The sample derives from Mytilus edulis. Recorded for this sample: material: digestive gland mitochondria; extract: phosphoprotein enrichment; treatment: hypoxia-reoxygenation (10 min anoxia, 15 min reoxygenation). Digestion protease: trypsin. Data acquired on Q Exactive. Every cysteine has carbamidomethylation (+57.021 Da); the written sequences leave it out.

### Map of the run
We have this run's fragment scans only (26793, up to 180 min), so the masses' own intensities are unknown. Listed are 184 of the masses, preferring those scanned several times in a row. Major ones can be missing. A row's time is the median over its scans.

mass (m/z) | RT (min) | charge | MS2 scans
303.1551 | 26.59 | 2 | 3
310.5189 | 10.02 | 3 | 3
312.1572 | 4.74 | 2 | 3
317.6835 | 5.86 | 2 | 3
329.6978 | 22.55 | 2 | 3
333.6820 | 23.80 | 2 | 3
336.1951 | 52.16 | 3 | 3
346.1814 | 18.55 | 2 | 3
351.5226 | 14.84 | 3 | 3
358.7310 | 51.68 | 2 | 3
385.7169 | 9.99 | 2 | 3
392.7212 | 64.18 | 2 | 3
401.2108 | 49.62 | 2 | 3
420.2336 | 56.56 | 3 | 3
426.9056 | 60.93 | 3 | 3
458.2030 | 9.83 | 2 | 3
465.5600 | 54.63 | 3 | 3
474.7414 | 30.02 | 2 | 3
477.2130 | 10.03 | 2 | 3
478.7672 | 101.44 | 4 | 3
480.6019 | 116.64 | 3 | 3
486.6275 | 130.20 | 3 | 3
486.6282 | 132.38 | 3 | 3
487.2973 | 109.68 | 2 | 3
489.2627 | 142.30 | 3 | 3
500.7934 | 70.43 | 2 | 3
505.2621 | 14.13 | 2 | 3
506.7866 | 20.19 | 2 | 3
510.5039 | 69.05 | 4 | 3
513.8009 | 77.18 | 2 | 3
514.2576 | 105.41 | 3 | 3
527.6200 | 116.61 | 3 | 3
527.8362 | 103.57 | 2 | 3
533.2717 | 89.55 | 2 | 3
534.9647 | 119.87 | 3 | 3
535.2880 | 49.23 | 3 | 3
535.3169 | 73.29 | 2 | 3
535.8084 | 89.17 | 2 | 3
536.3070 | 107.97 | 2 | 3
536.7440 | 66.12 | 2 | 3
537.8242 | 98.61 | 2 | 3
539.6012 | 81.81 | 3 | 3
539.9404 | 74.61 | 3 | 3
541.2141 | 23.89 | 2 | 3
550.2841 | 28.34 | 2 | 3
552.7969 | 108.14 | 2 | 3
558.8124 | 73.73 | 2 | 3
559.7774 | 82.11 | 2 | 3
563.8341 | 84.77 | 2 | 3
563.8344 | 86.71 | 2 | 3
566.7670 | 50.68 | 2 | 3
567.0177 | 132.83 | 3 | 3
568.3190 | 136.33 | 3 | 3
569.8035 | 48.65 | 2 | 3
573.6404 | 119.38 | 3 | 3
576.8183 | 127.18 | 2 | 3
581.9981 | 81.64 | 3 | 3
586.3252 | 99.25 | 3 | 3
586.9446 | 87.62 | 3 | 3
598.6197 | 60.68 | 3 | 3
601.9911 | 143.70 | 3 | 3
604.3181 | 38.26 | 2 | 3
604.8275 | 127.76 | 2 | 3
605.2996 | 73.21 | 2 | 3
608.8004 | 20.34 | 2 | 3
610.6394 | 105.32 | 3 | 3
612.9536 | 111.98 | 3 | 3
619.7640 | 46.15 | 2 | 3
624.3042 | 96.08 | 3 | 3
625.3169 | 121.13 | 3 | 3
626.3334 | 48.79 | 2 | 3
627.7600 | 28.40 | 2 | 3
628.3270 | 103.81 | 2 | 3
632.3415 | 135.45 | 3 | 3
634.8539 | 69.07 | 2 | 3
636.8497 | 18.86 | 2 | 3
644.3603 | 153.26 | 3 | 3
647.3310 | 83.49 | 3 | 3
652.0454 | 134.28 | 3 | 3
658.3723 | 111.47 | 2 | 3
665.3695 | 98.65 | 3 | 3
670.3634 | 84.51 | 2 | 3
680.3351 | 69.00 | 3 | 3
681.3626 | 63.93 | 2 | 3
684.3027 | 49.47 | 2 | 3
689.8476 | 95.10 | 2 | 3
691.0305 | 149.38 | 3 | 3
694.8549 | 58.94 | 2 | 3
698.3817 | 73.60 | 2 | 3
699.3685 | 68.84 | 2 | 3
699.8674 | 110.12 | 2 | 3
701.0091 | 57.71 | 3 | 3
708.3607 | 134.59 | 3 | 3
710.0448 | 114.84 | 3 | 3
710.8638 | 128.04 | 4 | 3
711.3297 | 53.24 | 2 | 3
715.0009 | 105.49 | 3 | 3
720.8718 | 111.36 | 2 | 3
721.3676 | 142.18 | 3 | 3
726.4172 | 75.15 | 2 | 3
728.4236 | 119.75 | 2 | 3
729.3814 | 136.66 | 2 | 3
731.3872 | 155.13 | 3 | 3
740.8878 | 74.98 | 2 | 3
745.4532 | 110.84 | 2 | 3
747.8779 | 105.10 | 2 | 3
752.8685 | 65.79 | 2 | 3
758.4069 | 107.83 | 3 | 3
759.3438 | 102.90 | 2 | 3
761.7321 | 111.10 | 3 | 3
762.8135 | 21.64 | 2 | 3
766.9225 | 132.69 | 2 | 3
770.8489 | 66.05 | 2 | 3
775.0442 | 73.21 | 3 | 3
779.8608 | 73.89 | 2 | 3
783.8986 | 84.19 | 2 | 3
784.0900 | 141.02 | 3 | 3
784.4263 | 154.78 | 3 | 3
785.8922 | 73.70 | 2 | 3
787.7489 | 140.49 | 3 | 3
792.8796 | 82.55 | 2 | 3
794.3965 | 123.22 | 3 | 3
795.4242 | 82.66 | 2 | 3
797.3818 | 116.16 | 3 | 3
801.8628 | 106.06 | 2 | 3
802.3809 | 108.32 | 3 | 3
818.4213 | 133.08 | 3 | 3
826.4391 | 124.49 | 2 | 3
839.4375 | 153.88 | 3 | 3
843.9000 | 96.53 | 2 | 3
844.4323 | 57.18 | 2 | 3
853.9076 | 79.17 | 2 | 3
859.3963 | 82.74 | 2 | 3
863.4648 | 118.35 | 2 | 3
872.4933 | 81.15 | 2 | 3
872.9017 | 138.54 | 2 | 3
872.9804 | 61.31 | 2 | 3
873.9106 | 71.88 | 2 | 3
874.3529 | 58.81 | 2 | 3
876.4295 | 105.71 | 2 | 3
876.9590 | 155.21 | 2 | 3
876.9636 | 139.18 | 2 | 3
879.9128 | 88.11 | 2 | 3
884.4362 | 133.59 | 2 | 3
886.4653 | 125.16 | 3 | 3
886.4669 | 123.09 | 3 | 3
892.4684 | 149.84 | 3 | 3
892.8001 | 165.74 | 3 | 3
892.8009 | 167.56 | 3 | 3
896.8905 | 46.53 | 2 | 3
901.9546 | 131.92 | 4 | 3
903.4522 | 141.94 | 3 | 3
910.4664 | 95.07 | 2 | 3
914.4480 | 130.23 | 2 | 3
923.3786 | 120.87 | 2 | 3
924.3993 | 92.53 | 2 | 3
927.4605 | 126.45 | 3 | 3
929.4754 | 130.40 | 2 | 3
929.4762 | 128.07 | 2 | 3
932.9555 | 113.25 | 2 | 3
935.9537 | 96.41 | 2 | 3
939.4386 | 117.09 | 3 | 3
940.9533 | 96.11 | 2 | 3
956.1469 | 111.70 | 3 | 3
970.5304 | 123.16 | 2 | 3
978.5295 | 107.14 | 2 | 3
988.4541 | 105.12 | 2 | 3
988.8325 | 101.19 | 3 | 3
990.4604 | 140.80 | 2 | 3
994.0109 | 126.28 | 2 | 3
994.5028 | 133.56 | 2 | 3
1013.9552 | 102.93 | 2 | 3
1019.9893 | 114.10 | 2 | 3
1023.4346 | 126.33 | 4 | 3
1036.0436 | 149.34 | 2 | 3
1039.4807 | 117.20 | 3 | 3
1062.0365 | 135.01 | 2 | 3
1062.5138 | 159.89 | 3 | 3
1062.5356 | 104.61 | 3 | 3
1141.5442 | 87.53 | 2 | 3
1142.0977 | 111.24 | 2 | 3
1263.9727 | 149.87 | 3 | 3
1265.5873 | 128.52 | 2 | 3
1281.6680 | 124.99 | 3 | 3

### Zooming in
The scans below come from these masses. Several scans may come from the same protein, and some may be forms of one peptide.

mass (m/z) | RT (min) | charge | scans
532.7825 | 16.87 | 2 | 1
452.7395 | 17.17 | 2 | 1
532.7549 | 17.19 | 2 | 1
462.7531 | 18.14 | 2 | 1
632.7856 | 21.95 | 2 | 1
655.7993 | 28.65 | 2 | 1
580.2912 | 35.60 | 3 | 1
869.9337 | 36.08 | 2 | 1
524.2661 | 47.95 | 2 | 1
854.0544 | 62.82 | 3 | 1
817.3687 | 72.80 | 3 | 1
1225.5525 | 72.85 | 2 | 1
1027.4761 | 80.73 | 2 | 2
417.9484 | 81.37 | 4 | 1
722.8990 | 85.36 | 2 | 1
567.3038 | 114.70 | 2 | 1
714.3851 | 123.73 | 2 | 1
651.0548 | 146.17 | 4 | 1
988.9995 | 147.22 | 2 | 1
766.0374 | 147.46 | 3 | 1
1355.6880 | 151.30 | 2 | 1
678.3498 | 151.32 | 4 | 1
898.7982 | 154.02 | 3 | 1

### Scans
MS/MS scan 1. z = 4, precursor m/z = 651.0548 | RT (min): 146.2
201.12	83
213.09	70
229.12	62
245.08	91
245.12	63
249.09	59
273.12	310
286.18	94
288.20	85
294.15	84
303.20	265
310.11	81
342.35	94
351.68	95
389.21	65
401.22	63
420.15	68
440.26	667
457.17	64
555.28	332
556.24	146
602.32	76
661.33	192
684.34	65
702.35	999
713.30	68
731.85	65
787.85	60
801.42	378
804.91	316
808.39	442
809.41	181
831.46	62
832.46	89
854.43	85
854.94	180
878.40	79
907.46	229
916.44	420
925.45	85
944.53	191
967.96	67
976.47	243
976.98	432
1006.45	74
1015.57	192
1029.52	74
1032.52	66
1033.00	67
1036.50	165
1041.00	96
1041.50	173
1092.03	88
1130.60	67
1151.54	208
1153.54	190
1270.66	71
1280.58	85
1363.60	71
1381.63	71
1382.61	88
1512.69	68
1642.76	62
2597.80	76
Ion assignments: 702.35 (y6), 440.26 (y4), 976.98 (y16^2+ iso1), 916.44 (y8), 801.42 (y7), 555.28 (y5), 804.91 (y13^2+), 273.12 (b3), 303.20 (y3), 976.47 (y16^2+), 1041.50 (y17^2+ iso1), 1041.00 (y17^2+), 351.68 (y6^2+), 286.18 (y3-17), 245.08 (int(ED)), 854.43 (y14^2+), 294.15 (int(HGV)), 201.12 (int(EV-28)), 310.11 (int(DHG)), 1029.52 (y9), 713.30 (b12^2+), 420.15 (b4), 967.96 (y16-17^2+), 684.34 (y6-18), 245.12 (a3), 401.22 (y7^2+), 229.12 (int(EV)), 249.09 (int(M[Oxidation]T))
Best hit: SGQM[Oxidation]TEDEVFREFLDVFDHGVK
Chance of being right: 99%
From: Crustacean calcium-binding protein 23,Calcyphosin,Calcyphosin-like protein (MEDL_16816, A0A8S3RAP9)

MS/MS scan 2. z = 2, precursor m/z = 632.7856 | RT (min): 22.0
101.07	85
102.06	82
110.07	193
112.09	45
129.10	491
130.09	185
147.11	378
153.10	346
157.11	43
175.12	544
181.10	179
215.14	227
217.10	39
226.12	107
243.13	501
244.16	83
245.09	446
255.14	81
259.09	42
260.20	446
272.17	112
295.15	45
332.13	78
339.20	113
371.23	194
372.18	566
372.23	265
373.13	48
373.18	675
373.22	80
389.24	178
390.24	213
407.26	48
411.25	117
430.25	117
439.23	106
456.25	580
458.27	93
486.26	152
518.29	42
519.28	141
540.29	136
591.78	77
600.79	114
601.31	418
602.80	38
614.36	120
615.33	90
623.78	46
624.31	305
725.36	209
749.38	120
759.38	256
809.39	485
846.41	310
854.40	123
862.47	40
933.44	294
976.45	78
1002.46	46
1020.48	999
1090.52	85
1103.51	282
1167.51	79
Ion assignments: 1020.48 (y10), 175.12 (y1), 245.09 (b2), 601.31 (y5), 846.41 (y8), 933.44 (y9), 1103.51 (y11-64), 759.38 (y7), 181.10 (b2-64), 600.79 (precursor-64^2+), 272.17 (y2), 255.14 (y2-17), 373.22 (y3), 1167.51 (y11), 332.13 (b3), 1002.46 (y10-18), 623.78 (precursor-18^2+), 112.09 (imm. R-17), 157.11 (y1-18), 217.10 (a2)
Best hit: PM[Oxidation]SSSGTPMTPR
Chance of being right: 99%
From: MFN2 (MEDL_27245, A0A8S3RX23)

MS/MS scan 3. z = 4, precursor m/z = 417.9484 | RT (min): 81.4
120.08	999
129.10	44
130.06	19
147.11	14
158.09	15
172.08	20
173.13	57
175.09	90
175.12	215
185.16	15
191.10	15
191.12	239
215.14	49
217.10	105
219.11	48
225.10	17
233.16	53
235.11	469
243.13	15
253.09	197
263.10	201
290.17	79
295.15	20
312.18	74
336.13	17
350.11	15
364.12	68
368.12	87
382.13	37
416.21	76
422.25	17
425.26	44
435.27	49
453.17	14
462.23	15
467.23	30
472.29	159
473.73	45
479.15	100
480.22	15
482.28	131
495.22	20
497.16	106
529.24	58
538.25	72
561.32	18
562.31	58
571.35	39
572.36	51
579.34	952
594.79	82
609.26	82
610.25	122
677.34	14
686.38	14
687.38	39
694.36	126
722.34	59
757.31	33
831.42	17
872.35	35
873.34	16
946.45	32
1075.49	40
Ion assignments: 120.08 (imm. F), 579.34 (y5), 235.11 (int(FD-28)), 191.12 (a2), 175.12 (y1), 263.10 (int(FD)), 253.09 (int(DH)), 482.28 (y4), 694.36 (y6), 497.16 (int(EDHD)), 368.12 (int(DHD)), 594.79 (y10^2+), 290.17 (y5^2+), 416.21 (y7^2+), 312.18 (y2), 538.25 (y9^2+), 364.12 (int(EDH-18)), 529.24 (y9-18^2+), 562.31 (y5-17), 215.14 (int(IE-28)), 219.11 (b2), 473.73 (y8^2+), 425.26 (y3), 1075.49 (y9), 382.13 (int(EDH)), 946.45 (y8), 495.22 (int(IEDH)), 295.15 (y2-17), 831.42 (y7), 225.10 (int(DH-28)), 158.09 (y1-17), 243.13 (int(IE)), 677.34 (y6-17)
Best hit: AFDFIEDHDPGIHR
Chance of being right: 99%
From: Protein FAM114A2 (MEDL_60450, A0A8S3V165)

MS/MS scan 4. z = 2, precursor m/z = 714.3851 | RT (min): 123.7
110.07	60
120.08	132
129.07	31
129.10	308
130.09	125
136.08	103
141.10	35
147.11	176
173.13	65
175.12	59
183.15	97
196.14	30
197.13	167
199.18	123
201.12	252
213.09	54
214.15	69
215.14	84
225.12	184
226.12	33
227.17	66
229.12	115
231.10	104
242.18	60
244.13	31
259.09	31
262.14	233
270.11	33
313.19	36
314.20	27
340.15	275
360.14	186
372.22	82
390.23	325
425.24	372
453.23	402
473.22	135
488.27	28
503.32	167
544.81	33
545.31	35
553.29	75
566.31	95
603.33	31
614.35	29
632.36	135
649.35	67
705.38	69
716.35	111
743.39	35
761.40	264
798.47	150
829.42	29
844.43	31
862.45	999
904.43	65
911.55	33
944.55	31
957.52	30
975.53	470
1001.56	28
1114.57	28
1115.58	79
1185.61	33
Ion assignments: 862.45 (y7), 975.53 (y8), 453.23 (b4), 425.24 (a4), 390.23 (y3), 129.10 (y1-18), 340.15 (b3), 761.40 (y6), 201.12 (int(LD-28)), 262.14 (y2), 360.14 (int(TEE)), 225.12 (b2), 147.11 (y1), 197.13 (a2), 503.32 (y4), 632.36 (y5), 473.22 (int(LTEE)), 130.09 (y1-17), 199.18 (int(LL-28)), 229.12 (int(LD)), 231.10 (int(TE)), 566.31 (b5), 215.14 (int(LT)), 372.22 (y3-18), 705.38 (precursor-18^2+), 649.35 (b6-18), 227.17 (int(LL)), 242.18 (int(IK)), 213.09 (int(TE-18)), 545.31 (y9^2+ iso1), 743.39 (y6-18), 544.81 (y9^2+), 844.43 (y7-18), 259.09 (int(EE)), 244.13 (y2-18), 957.52 (y8-18), 614.35 (y5-18), 488.27 (y8^2+)
Best hit: [Gln->pyro-Glu]-QLDLLTEEIKDK
Chance of being right: 99%
From: MFN2 (MEDL_27245, A0A8S3RX23)

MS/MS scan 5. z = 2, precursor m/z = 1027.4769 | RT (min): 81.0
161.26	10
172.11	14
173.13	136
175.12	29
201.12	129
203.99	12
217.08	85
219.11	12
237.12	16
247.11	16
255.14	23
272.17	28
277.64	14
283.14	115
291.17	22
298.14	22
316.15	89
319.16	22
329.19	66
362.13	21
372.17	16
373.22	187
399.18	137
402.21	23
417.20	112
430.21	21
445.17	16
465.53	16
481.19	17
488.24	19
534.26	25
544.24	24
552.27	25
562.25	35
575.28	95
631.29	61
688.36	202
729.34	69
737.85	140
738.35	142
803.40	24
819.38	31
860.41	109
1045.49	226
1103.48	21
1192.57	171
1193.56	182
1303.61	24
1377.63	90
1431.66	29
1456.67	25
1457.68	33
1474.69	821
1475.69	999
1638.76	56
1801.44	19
Ion assignments: 1475.69 (y14 iso1), 1474.69 (y14), 1045.49 (y10), 688.36 (y6), 373.22 (y3), 1193.56 (y11 iso1), 1192.57 (y11), 738.35 (y14^2+ iso1), 737.85 (y14^2+), 399.18 (b4-18), 173.13 (a2), 201.12 (b2), 283.14 (int(PGQ)), 417.20 (b4), 860.41 (y8), 575.28 (y5), 1377.63 (y13), 316.15 (b3), 217.08 (int(DT)), 729.34 (y14-17^2+), 562.25 (b5-18), 1457.68 (y14-18 iso1), 819.38 (y15^2+), 175.12 (y1), 272.17 (y2), 1456.67 (y14-18), 255.14 (y2-17), 298.14 (b3-18)
Best hit: TVDTYPGQFGQGDISDTPR
Chance of being right: 99%
From: MFN2 (MEDL_27245, A0A8S3RX23)

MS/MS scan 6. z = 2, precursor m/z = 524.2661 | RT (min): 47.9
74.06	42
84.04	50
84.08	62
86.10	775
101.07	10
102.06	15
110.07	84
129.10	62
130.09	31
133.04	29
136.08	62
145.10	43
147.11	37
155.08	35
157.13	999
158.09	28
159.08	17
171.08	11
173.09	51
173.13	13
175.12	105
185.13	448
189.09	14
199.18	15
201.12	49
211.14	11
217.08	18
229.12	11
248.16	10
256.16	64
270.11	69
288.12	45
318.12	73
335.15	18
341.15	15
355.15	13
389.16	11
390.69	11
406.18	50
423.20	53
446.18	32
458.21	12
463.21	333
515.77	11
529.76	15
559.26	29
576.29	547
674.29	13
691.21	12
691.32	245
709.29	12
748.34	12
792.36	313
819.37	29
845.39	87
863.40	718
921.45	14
Ion assignments: 157.13 (a2), 86.10 (imm. L/I), 863.40 (y8), 576.29 (y5), 185.13 (b2), 463.21 (y4), 792.36 (y7), 691.32 (y6), 175.12 (y1), 845.39 (y8-18), 318.12 (y2-17), 270.11 (int(ATD-18)), 256.16 (b3), 423.20 (y8-18^2+), 173.09 (int(AT)), 406.18 (y3), 201.12 (int(DL-28)), 288.12 (int(ATD)), 145.10 (int(AT-28)), 74.06 (imm. T), 155.08 (int(AT-18)), 446.18 (y4-17), 133.04 (imm. C(cam)), 559.26 (y5-17), 158.09 (y1-17), 335.15 (y2), 217.08 (int(TD)), 189.09 (int(TD-28)), 674.29 (y6-17), 229.12 (int(DL)), 389.16 (y3-17)
Best hit: AIATDLGACR
Chance of being right: 99%
From: a variant or close relative of PEX11C (MEDL_8084, A0A8S3QC93)

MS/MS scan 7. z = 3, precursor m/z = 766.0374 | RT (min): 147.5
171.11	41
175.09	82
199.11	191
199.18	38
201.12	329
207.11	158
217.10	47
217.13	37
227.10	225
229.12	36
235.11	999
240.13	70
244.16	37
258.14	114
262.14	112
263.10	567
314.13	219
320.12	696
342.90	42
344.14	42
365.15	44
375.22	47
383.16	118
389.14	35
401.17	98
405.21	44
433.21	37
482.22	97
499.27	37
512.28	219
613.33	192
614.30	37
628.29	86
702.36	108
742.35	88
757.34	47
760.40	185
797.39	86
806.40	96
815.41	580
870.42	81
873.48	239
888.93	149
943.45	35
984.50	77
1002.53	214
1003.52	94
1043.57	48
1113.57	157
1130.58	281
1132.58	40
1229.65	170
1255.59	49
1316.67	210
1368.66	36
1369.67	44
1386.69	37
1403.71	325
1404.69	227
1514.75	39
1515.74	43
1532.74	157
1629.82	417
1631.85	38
Ion assignments: 235.11 (a2), 320.12 (b3), 815.41 (y14^2+), 263.10 (b2), 1629.82 (y14), 201.12 (int(LS)), 1403.71 (y12), 1130.58 (y9), 873.48 (y7), 227.10 (int(PE)), 314.13 (int(PES)), 512.28 (y4), 1002.53 (y8), 1316.67 (y11), 613.33 (y5), 199.11 (int(PE-28)), 760.40 (y6), 1229.65 (y10), 1113.57 (y9-17), 1532.74 (y13), 888.93 (y15^2+), 258.14 (int(GLS)), 262.14 (y2), 702.36 (y12^2+), 401.17 (int(PESS)), 806.40 (y14-18^2+), 628.29 (int(PESSVQ)), 240.13 (int(GLS-18)), 375.22 (y3), 405.21 (a4), 1515.74 (y13-17), 171.11 (int(GL)), 1514.75 (y13-18), 499.27 (int(LFTH)), 1386.69 (y12-17), 433.21 (b4), 229.12 (int(ID))
Best hit: DFGLSFPESSVQELFTHIDK
Chance of being right: 90%
From: Crustacean calcium-binding protein 23,Calcyphosin,Calcyphosin-like protein (MEDL_16816, A0A8S3RAP9)

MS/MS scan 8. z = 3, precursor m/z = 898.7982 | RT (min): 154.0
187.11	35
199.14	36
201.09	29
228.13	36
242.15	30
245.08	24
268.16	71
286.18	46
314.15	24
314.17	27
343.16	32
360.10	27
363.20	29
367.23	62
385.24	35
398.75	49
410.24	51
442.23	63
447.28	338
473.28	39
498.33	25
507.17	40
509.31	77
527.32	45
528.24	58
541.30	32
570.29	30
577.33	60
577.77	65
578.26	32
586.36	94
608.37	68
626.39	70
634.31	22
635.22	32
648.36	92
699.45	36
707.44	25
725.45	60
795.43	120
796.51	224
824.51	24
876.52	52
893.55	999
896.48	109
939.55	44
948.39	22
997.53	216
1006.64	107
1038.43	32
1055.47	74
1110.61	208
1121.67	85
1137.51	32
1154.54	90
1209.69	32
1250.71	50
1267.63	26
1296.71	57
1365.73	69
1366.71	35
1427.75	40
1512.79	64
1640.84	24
Ion assignments: 997.53 (y9), 1110.61 (y10), 795.43 (y7), 896.48 (y8), 648.36 (y6), 1154.54 (b10), 1055.47 (b9), 442.23 (b4), 577.33 (y5), 1296.71 (y12), 286.18 (a3), 1427.75 (y13), 1209.69 (y11), 1137.51 (b10-17), 570.29 (b5), 363.20 (y3), 201.09 (b2), 314.17 (b3), 1267.63 (b11)
Best hit: AELQQQDNQVLMSVITTFATITSR
Chance of being right: 99%
From: MFN2 (MEDL_27245, A0A8S3RX23)

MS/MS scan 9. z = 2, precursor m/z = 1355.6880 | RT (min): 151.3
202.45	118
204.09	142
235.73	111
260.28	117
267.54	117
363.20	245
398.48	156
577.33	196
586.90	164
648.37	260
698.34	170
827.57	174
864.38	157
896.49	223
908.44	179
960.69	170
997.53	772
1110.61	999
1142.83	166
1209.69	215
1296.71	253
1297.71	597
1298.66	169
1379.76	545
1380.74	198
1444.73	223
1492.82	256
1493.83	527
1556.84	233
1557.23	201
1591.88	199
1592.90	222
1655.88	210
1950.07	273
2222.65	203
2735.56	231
Compared with scan 8, this peptide measures about 15.99 Da heavier. The peaks in common include that scan's y3, y5, y6, y8, y9, y10, y11 and y12.
Ion assignments: 1110.61 (y10), 997.53 (y9), 1379.76 (y13-64), 648.37 (y6), 1296.71 (y12), 363.20 (y3), 1556.84 (y14), 896.49 (y8), 1209.69 (y11), 1655.88 (y15), 577.33 (y5), 698.34 (b6)
Best hit: AELQQQDNQVLM[Oxidation]SVITTFATITSR
Chance of being right: 90%
From: MFN2 (MEDL_27245, A0A8S3RX23)

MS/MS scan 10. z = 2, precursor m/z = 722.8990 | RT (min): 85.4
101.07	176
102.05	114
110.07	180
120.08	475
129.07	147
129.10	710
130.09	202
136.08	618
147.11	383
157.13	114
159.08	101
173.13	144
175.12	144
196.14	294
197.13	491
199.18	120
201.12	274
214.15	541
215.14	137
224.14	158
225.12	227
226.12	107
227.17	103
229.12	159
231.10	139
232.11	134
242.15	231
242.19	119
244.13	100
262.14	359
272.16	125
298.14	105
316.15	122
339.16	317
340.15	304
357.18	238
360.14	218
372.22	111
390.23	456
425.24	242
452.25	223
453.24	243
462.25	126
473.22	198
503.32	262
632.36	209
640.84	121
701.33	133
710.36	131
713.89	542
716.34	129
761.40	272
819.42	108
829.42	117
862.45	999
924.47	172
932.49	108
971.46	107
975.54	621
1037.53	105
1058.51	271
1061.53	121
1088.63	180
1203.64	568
Relative to scan 4, the neutral mass is about 17.03 Da heavier. Shared peaks include that scan's y1, y2, y3, y4, y5, y6, y7 and y8. Shifted by that mass: scan 4's b2 to 242.15, b3 to 357.18.
Ion assignments: 862.45 (y7), 129.10 (y1-18), 975.54 (y8), 1203.64 (y10), 713.89 (precursor-18^2+), 214.15 (a2), 197.13 (int(LT-18)), 390.23 (y3), 147.11 (y1), 262.14 (y2), 339.16 (b3-18), 340.15 (b3-17), 201.12 (int(LD-28)), 761.40 (y6), 503.32 (y4), 453.24 (b4-17), 357.18 (b3), 242.15 (b2), 225.12 (b2-17), 452.25 (b4-18), 360.14 (int(TEE)), 632.36 (y5), 130.09 (y1-17), 473.22 (int(LTEE)), 101.07 (a1), 924.47 (b8-18), 229.12 (int(LD)), 224.14 (b2-18), 231.10 (int(TE)), 215.14 (int(LT)), 640.84 (b11-18^2+), 199.18 (int(LL-28)), 242.19 (int(IK)), 102.05 (imm. E), 372.22 (y3-18), 227.17 (int(LL)), 244.13 (y2-18)
Best hit: QLDLLTEEIKDK
Chance of being right: 99%
From: MFN2 (MEDL_27245, A0A8S3RX23)

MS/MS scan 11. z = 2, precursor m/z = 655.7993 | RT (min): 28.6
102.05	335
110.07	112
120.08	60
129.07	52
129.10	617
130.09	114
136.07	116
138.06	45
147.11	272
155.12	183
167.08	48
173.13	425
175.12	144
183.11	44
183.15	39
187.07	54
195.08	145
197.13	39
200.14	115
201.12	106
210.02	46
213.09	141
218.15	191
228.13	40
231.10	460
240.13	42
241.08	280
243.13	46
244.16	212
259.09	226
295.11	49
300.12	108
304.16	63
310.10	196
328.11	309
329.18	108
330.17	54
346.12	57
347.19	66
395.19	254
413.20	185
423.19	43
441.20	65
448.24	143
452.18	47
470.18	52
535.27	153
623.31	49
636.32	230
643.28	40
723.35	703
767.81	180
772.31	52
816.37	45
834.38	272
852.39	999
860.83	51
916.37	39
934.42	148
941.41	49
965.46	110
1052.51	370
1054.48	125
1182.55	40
Ion assignments: 852.39 (y8), 723.35 (y7), 129.10 (y1-18), 231.10 (a2), 1052.51 (y10), 102.05 (a1), 328.11 (b3-18), 241.08 (b2-18), 834.38 (y8-18), 147.11 (y1), 636.32 (y6), 259.09 (b2), 218.15 (y2), 535.27 (y5), 448.24 (y4), 200.14 (y2-18), 130.09 (y1-17), 965.46 (y9), 329.18 (y3-18), 201.12 (y2-17), 347.19 (y3), 441.20 (b4-18), 346.12 (b3), 330.17 (y3-17), 243.13 (int(IE))
Best hit: EESIESTSTEAK
Chance of being right: 99%
From: PEX11C (MEDL_8084, A0A8S3QC93)

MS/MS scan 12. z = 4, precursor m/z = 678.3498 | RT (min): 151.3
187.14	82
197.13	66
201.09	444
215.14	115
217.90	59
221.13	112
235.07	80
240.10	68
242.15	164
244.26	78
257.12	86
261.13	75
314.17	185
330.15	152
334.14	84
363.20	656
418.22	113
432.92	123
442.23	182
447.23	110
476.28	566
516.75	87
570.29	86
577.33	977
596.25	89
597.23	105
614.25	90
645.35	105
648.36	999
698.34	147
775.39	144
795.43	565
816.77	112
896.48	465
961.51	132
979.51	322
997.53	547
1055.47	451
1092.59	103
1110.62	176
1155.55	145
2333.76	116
Same neutral mass as scan 9, in a different charge state and at about the same time. Recurring here: scan 9's b6, y3, y5, y6, y8, y9 and y10.
Ion assignments: 648.36 (y6), 577.33 (y5), 363.20 (y3), 476.28 (y4), 795.43 (y7), 997.53 (y9), 896.48 (y8), 1055.47 (b9), 201.09 (b2), 979.51 (y9-18), 314.17 (b3), 442.23 (b4), 1110.62 (y10), 242.15 (int(LQ)), 698.34 (b6), 215.14 (int(IT)), 447.23 (int(VLM[Oxidation]S)), 1092.59 (y10-18), 570.29 (b5), 257.12 (int(QQ)), 334.14 (int(M[Oxidation]SV)), 187.14 (int(IT-28)), 235.07 (int(M[Oxidation]S)), 261.13 (int(LM[Oxidation])), 197.13 (int(IT-18))
Best hit: AELQQQDNQVLM[Oxidation]SVITTFATITSR
Chance of being right: 99%
From: MFN2 (MEDL_27245, A0A8S3RX23)

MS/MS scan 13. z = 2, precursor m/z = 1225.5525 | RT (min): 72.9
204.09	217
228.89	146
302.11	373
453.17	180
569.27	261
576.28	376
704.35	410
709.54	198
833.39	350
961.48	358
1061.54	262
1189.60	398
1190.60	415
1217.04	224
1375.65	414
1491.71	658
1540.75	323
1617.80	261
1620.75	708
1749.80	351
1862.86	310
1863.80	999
Ion assignments: 1190.60 (y9 iso1), 1375.65 (y11), 704.35 (y5), 1189.60 (y9), 576.28 (y4), 302.11 (b2), 961.48 (y7), 833.39 (y6), 569.27 (b5-18)
Best hit: WDVSVNEEDADEVKEQHYTR with an M+1 precursor
Chance of being right: 85%
Alternative assignments: WDVSVN[Deamidated]EEDADEVKEQHYTR 5%
Either deamidation, or the instrument picked a heavier isotope.
From: MFN2 (MEDL_27245, A0A8S3RX23)

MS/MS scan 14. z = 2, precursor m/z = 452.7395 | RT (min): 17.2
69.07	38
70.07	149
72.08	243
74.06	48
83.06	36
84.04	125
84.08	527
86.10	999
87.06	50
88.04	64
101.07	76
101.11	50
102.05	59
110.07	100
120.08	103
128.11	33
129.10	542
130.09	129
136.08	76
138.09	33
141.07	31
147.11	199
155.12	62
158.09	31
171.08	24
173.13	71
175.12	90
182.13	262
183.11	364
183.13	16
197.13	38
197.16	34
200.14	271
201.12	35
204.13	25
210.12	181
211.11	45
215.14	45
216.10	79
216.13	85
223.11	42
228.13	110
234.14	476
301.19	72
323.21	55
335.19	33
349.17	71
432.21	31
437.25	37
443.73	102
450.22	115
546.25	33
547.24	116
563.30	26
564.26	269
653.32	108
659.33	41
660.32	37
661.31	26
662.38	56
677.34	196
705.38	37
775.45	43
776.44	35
Ion assignments: 86.10 (imm. L/I), 129.10 (y1-18), 84.08 (imm. K-17), 234.14 (y2), 200.14 (a2), 564.26 (y5), 72.08 (imm. V), 147.11 (y1), 677.34 (y6), 210.12 (b2-18), 130.09 (y1-17), 84.04 (imm. Q-17), 547.24 (y5-17), 450.22 (y4), 228.13 (b2), 653.32 (b6-18), 443.73 (precursor-18^2+), 216.13 (y2-18), 216.10 (int(NT)), 101.07 (a1), 349.17 (y3), 88.04 (imm. D), 323.21 (b3-18), 101.11 (imm. K), 87.06 (imm. N), 74.06 (imm. T), 211.11 (b2-17), 659.33 (y6-18), 437.25 (b4-18), 660.32 (y6-17), 546.25 (y5-18), 432.21 (y4-18)
Best hit: QVINTDSK
Chance of being right: 99%
From: PEX11C (MEDL_8084, A0A8S3QC93)

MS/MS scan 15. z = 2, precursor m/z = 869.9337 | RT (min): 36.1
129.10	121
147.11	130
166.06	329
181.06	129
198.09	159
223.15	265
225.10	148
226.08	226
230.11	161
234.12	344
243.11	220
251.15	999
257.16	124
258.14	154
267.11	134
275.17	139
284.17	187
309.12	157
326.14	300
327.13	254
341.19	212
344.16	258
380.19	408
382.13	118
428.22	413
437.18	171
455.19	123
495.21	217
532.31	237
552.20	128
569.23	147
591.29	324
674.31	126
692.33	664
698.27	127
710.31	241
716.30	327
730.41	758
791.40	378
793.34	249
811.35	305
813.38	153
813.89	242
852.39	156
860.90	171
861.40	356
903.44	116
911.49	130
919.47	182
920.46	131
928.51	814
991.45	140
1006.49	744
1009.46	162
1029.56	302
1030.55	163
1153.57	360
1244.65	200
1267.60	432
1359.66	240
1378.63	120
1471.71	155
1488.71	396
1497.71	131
Ion assignments: 251.15 (b2), 928.51 (y9), 730.41 (y7), 380.19 (b3), 1488.71 (y14), 861.40 (precursor-17^2+), 811.35 (b7), 1029.56 (y10), 223.15 (a2), 793.34 (b7-18), 813.89 (y15^2+ iso1), 710.31 (b6), 1359.66 (y13), 532.31 (y5), 495.21 (b4), 1244.65 (y12), 1009.46 (b9), 230.11 (int(QT)), 258.14 (y2-17), 813.38 (y15^2+), 991.45 (b9-18), 275.17 (y2), 267.11 (int(HE)), 147.11 (y1), 911.49 (y9-17), 257.16 (y2-18), 129.10 (y1-18), 382.13 (int(HED))
Best hit: LHEDSQTPTPTGSLQK
Chance of being right: 99%
From: MFN2 (MEDL_27245, A0A8S3RX23)
Further peaks fit a co-eluting peptide: QNTQNFSQVTYSGHK (2+, m/z 869.91): 243.11 (b2), 284.17 (y2), 341.19 (y3), 344.16 (b3), 428.22 (y4), 591.29 (y5), 692.33 (y6), 791.40 (y7), 1006.49 (y9), 1267.60 (y11)

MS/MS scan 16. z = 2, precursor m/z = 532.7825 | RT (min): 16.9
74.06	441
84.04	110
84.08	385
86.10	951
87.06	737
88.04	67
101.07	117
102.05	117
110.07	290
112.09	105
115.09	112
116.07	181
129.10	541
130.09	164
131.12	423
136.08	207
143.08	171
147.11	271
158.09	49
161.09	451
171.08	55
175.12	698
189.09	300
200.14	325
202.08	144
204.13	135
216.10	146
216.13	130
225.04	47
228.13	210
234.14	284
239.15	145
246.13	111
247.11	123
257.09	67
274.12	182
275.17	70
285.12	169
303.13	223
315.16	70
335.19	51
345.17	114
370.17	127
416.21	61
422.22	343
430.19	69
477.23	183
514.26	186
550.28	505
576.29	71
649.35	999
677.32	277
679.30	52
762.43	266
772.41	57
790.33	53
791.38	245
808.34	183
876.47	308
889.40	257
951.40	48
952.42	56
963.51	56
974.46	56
Ion assignments: 649.35 (y6), 86.10 (imm. L/I), 87.06 (imm. N), 129.10 (y1-18), 550.28 (y5), 161.09 (a2), 74.06 (a1), 84.08 (imm. K-17), 422.22 (y4), 200.14 (int(NI-28)), 876.47 (y8), 189.09 (b2), 234.14 (y2), 147.11 (y1), 762.43 (y7), 303.13 (b3), 228.13 (int(NI)), 285.12 (b3-18), 130.09 (y1-17), 216.10 (int(QS)), 202.08 (int(SN)), 216.13 (y2-18), 101.07 (imm. Q), 84.04 (imm. Q-17), 315.16 (int(SNI)), 416.21 (b4), 963.51 (y9), 171.08 (b2-18), 335.19 (y3)
Best hit: TSNIVQSTSK
Chance of being right: 99%
From: Protein FAM114A2 (MEDL_60450, A0A8S3V165)

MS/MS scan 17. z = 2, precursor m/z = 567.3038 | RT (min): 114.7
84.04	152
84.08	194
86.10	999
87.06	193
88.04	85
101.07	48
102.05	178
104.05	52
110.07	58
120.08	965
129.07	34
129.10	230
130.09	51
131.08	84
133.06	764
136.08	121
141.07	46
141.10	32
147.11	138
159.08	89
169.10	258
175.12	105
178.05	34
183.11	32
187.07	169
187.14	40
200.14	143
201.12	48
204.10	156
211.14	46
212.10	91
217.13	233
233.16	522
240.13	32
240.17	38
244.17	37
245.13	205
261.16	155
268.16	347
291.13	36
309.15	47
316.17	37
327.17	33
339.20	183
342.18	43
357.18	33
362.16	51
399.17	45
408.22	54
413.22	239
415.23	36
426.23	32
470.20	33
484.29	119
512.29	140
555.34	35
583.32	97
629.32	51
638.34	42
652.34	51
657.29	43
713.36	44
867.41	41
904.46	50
Ion assignments: no assignments
Best hit: unidentified

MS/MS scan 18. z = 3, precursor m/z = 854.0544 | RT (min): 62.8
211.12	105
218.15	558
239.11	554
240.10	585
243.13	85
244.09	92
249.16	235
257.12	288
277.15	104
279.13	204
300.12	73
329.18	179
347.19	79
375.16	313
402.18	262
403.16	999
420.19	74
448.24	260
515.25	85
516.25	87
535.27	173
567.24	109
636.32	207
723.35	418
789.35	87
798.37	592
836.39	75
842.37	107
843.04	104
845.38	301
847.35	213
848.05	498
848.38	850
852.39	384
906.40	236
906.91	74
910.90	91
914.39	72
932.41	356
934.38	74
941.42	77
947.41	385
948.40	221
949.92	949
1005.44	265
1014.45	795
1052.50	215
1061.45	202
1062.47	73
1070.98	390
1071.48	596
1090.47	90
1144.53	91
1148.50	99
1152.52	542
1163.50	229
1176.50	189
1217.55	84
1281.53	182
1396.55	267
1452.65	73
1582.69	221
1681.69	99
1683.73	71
Against scan 11, this peptide measures about 1249.56 Da heavier. The peaks in common include scan 11's y2, y3, y4, y5, y6, y7, y8 and y10.
Ion assignments: 403.16 (b3-17), 949.92 (y17^2+), 848.38 (precursor-17^3+), 1014.45 (y18^2+), 1071.48 (y19^2+ iso1), 798.37 (y14^2+), 240.10 (b2-17), 218.15 (y2), 239.11 (b2-18), 1152.52 (y20^2+), 848.05 (precursor-18^3+), 723.35 (y7), 1070.98 (y19^2+), 947.41 (b8-18), 852.39 (y8), 257.12 (b2), 1005.44 (y18-18^2+), 402.18 (b3-18), 448.24 (y4), 906.40 (y16^2+), 249.16 (int(YL-28)), 1052.50 (y10), 636.32 (y6), 329.18 (y3-18), 535.27 (y5), 277.15 (int(YL)), 910.90 (b15-17^2+), 516.25 (b4-17), 515.25 (b4-18), 243.13 (int(LE)), 347.19 (y3), 420.19 (b3), 1062.47 (y19-17^2+)
Best hit: QQYLESTDEREESIESTSTEAK
Chance of being right: 99%
From: PEX11C (MEDL_8084, A0A8S3QC93)

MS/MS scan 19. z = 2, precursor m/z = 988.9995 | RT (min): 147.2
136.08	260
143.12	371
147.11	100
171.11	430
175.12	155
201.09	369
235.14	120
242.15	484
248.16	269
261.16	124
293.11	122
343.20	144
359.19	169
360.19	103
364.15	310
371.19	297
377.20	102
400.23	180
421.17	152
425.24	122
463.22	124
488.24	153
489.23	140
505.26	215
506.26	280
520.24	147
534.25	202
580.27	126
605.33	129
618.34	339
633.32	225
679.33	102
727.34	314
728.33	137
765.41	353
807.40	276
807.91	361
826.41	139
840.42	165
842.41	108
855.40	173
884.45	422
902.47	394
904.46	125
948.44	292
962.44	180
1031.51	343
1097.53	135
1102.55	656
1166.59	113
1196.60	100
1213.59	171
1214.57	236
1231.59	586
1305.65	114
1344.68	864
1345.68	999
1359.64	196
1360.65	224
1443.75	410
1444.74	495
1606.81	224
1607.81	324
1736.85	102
Ion assignments: 1345.68 (y11 iso1), 1344.68 (y11), 1102.55 (y9), 1231.59 (y10), 1444.74 (y12 iso1), 242.15 (b3), 171.11 (b2), 884.45 (y7-18), 1443.75 (y12), 902.47 (y7), 143.12 (a2), 201.09 (int(AE)), 765.41 (y6), 1031.51 (y8), 618.34 (y5), 1607.81 (y13 iso1), 364.15 (int(AEY)), 371.19 (b4), 506.26 (a5), 248.16 (y2), 136.08 (imm. Y), 1214.57 (y10-17), 633.32 (b6), 1606.81 (y13), 505.26 (y4), 534.25 (b5), 1213.59 (y10-18), 359.19 (y3-18), 488.24 (y4-17), 343.20 (a4), 463.22 (int(AEYV)), 261.16 (int(FL)), 293.11 (int(EY)), 377.20 (y3), 147.11 (y1)
Best hit: GIAEYVLEAEHFLQETK
Chance of being right: 99%
From: MFN2 (MEDL_27245, A0A8S3RX23)

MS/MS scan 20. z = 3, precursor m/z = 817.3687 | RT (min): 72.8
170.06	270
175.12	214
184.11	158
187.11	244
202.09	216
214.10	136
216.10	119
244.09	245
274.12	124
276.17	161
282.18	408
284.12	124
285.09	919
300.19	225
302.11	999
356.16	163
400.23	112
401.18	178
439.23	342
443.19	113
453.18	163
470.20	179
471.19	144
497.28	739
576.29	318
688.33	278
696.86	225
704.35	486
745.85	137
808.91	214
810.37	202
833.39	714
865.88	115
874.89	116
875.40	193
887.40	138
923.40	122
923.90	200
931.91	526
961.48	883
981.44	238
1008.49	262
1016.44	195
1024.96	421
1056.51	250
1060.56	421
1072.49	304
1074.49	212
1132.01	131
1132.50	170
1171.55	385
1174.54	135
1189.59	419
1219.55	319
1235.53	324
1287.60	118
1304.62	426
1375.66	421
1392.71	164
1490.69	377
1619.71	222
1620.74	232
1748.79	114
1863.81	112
Ion assignments: 302.11 (b2), 961.48 (y7), 833.39 (y6), 931.91 (y15^2+), 704.35 (y5), 1304.62 (y10), 1024.96 (y17^2+), 1375.66 (y11), 1060.56 (y8), 1189.59 (y9), 1490.69 (y12), 439.23 (y3), 576.29 (y4), 688.33 (y11^2+), 244.09 (int(NE)), 187.11 (int(VS)), 981.44 (y16^2+), 1619.71 (y13), 175.12 (y1), 1074.49 (y18^2+), 810.37 (y13^2+), 923.90 (y15-17^2+ iso1), 1016.44 (y17-17^2+), 875.40 (y14^2+ iso1), 470.20 (b4-18), 401.18 (b3), 276.17 (y2), 745.85 (y12^2+), 1132.01 (y19^2+), 274.12 (a2), 923.40 (y15-17^2+), 216.10 (int(NE-28)), 1287.60 (y10-17), 874.89 (y14^2+), 865.88 (y14-18^2+)
Best hit: WDVSVNEEDADEVKEQHYTR with an M+1 precursor
Chance of being right: 99%
From: MFN2 (MEDL_27245, A0A8S3RX23)

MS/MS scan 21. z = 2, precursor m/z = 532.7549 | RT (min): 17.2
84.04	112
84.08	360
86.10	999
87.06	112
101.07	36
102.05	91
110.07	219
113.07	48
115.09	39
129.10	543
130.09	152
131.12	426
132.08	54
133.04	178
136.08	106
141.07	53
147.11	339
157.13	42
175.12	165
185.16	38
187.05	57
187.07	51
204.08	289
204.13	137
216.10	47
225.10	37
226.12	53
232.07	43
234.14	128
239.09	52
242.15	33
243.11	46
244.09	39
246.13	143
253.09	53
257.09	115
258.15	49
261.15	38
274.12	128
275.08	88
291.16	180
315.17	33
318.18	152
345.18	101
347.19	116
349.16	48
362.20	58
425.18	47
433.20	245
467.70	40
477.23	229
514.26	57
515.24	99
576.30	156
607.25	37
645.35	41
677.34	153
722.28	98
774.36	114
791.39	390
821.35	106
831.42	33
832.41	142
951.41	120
Ion assignments: 86.10 (imm. L/I), 129.10 (y1-18), 791.39 (y7), 84.08 (imm. K-17), 147.11 (y1), 477.23 (y4), 133.04 (imm. C(cam)), 576.30 (y5), 677.34 (y6), 130.09 (y1-17), 246.13 (a2), 234.14 (y2), 274.12 (b2), 951.41 (y8), 774.36 (y7-17), 87.06 (imm. N), 84.04 (imm. Q-17), 345.18 (y3-17), 362.20 (y3), 467.70 (y8-17^2+), 101.07 (imm. Q), 315.17 (int(NTV))
Best hit: LCNTVDQSK
Chance of being right: 99%
From: MFN2 (MEDL_27245, A0A8S3RX23)

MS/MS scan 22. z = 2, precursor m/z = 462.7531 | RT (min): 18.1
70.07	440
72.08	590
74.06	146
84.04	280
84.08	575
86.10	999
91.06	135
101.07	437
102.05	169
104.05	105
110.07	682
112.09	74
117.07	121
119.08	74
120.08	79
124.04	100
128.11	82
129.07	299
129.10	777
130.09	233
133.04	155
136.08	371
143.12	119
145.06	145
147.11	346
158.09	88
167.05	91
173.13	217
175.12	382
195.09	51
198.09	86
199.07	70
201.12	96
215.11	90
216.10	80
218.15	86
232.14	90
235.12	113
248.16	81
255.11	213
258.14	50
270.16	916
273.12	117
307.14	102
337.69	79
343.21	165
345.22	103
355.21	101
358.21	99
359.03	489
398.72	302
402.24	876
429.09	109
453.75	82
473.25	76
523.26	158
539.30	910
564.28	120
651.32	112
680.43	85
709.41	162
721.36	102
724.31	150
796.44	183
Ion assignments: 86.10 (imm. L/I), 270.16 (y5^2+), 539.30 (y5), 402.24 (y4), 110.07 (imm. H), 101.07 (a2), 175.12 (y1), 398.72 (y8^2+), 129.07 (b2), 255.11 (b4-18), 796.44 (y8), 709.41 (y7), 523.26 (b6), 145.06 (int(SG)), 117.07 (int(SG-28)), 273.12 (b4), 355.21 (y7^2+), 232.14 (y2), 215.11 (y2-17), 158.09 (y1-17), 198.09 (b3-18), 453.75 (precursor-18^2+), 216.10 (b3), 112.09 (imm. R-17), 195.09 (int(HG)), 258.14 (int(SGI))
Best hit: GASGIHGIGR
Chance of being right: 99%
From: Crustacean calcium-binding protein 23,Calcyphosin,Calcyphosin-like protein (MEDL_16816, A0A8S3RAP9)

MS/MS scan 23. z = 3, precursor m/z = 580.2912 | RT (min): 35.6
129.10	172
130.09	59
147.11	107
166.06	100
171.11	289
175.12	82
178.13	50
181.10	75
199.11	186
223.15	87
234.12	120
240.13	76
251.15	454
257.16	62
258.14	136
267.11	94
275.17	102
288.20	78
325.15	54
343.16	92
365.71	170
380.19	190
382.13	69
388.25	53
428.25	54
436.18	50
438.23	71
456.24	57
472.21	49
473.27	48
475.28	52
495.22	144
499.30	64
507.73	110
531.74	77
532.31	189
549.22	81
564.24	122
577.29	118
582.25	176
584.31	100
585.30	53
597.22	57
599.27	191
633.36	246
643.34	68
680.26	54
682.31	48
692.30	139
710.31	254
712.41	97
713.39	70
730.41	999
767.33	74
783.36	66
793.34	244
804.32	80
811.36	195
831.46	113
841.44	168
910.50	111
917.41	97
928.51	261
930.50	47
Same neutral mass as scan 15, at another charge and at about the same time. The peaks in common include scan 15's b4, b6, b7, y1, y2, y5, y7 and y9.
Ion assignments: 730.41 (y7), 251.15 (b2), 171.11 (int(TP-28)), 928.51 (y9), 710.31 (b6), 633.36 (y6), 793.34 (b7-18), 811.36 (b7), 380.19 (b3), 532.31 (y5), 199.11 (int(TP)), 582.25 (b5), 129.10 (y1-18), 365.71 (y7^2+), 495.22 (b4), 692.30 (b6-18), 258.14 (y2-17), 564.24 (b5-18), 831.46 (y8), 910.50 (y9-18), 147.11 (y1), 275.17 (y2), 712.41 (y7-18), 267.11 (int(HE)), 343.16 (int(PTGS)), 223.15 (a2), 181.10 (int(TP-18)), 713.39 (y7-17), 382.13 (int(HED)), 783.36 (a7), 257.16 (y2-18), 130.09 (y1-17), 456.24 (y9-17^2+), 388.25 (y3), 475.28 (y4), 682.31 (a6)
Best hit: LHEDSQTPTPTGSLQK
Chance of being right: 99%
From: MFN2 (MEDL_27245, A0A8S3RX23)

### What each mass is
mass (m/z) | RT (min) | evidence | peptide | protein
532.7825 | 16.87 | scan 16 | TSNIVQSTSK | Protein FAM114A2 (A0A8S3V165)
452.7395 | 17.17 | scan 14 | QVINTDSK | PEX11C (A0A8S3QC93)
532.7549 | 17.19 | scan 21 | LCNTVDQSK | MFN2 (A0A8S3RX23)
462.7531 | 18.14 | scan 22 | GASGIHGIGR | Crustacean calcium-binding protein 23,Calcyphosin,Calcyphosin-like protein (A0A8S3RAP9)
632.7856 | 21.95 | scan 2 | PM[Oxidation]SSSGTPMTPR | MFN2 (A0A8S3RX23)
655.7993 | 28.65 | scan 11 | EESIESTSTEAK | PEX11C (A0A8S3QC93)
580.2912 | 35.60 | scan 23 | LHEDSQTPTPTGSLQK | MFN2 (A0A8S3RX23)
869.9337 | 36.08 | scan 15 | LHEDSQTPTPTGSLQK | MFN2 (A0A8S3RX23)
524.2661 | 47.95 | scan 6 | AIATDLGACR | a variant or close relative of PEX11C (A0A8S3QC93)
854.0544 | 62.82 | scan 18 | QQYLESTDEREESIESTSTEAK | PEX11C (A0A8S3QC93)
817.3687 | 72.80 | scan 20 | WDVSVNEEDADEVKEQHYTR with an M+1 precursor | MFN2 (A0A8S3RX23)
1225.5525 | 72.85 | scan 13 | WDVSVNEEDADEVKEQHYTR with an M+1 precursor | MFN2 (A0A8S3RX23)
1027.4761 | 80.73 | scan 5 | TVDTYPGQFGQGDISDTPR | MFN2 (A0A8S3RX23)
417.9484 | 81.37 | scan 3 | AFDFIEDHDPGIHR | Protein FAM114A2 (A0A8S3V165)
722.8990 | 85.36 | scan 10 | QLDLLTEEIKDK | MFN2 (A0A8S3RX23)
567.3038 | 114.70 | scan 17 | unknown | -
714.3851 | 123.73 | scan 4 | [Gln->pyro-Glu]-QLDLLTEEIKDK | MFN2 (A0A8S3RX23)
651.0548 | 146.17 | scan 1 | SGQM[Oxidation]TEDEVFREFLDVFDHGVK | Crustacean calcium-binding protein 23,Calcyphosin,Calcyphosin-like protein (A0A8S3RAP9)
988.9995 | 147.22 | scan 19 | GIAEYVLEAEHFLQETK | MFN2 (A0A8S3RX23)
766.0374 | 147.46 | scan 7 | DFGLSFPESSVQELFTHIDK | Crustacean calcium-binding protein 23,Calcyphosin,Calcyphosin-like protein (A0A8S3RAP9)
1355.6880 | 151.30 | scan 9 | AELQQQDNQVLM[Oxidation]SVITTFATITSR | MFN2 (A0A8S3RX23)
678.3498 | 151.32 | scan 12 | AELQQQDNQVLM[Oxidation]SVITTFATITSR | MFN2 (A0A8S3RX23)
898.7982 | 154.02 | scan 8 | AELQQQDNQVLMSVITTFATITSR | MFN2 (A0A8S3RX23)

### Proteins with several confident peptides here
- Scans 1, 7 and 22: 3 peptides of Crustacean calcium-binding protein 23,Calcyphosin,Calcyphosin-like protein (MEDL_16816, A0A8S3RAP9). These scans cover residues 16-25, 49-68 and 129-150 of its 186 residues.
- Scans 2, 4, 5, 8, 9, 10, 12, 13, 15, 19, 20, 21 and 23: 8 peptides of MFN2 (MEDL_27245, A0A8S3RX23). These scans cover residues 7-25, 55-71, 262-281, 315-330, 408-419, 517-552 and 638-646 of its 756 residues.
- Scans 3 and 16: 2 peptides of Protein FAM114A2 (MEDL_60450, A0A8S3V165). These scans cover residues 359-368 and 385-398 of its 645 residues.
- Scans 6, 11, 14 and 18: 4 peptides of PEX11C (MEDL_8084, A0A8S3QC93) or of its close relatives.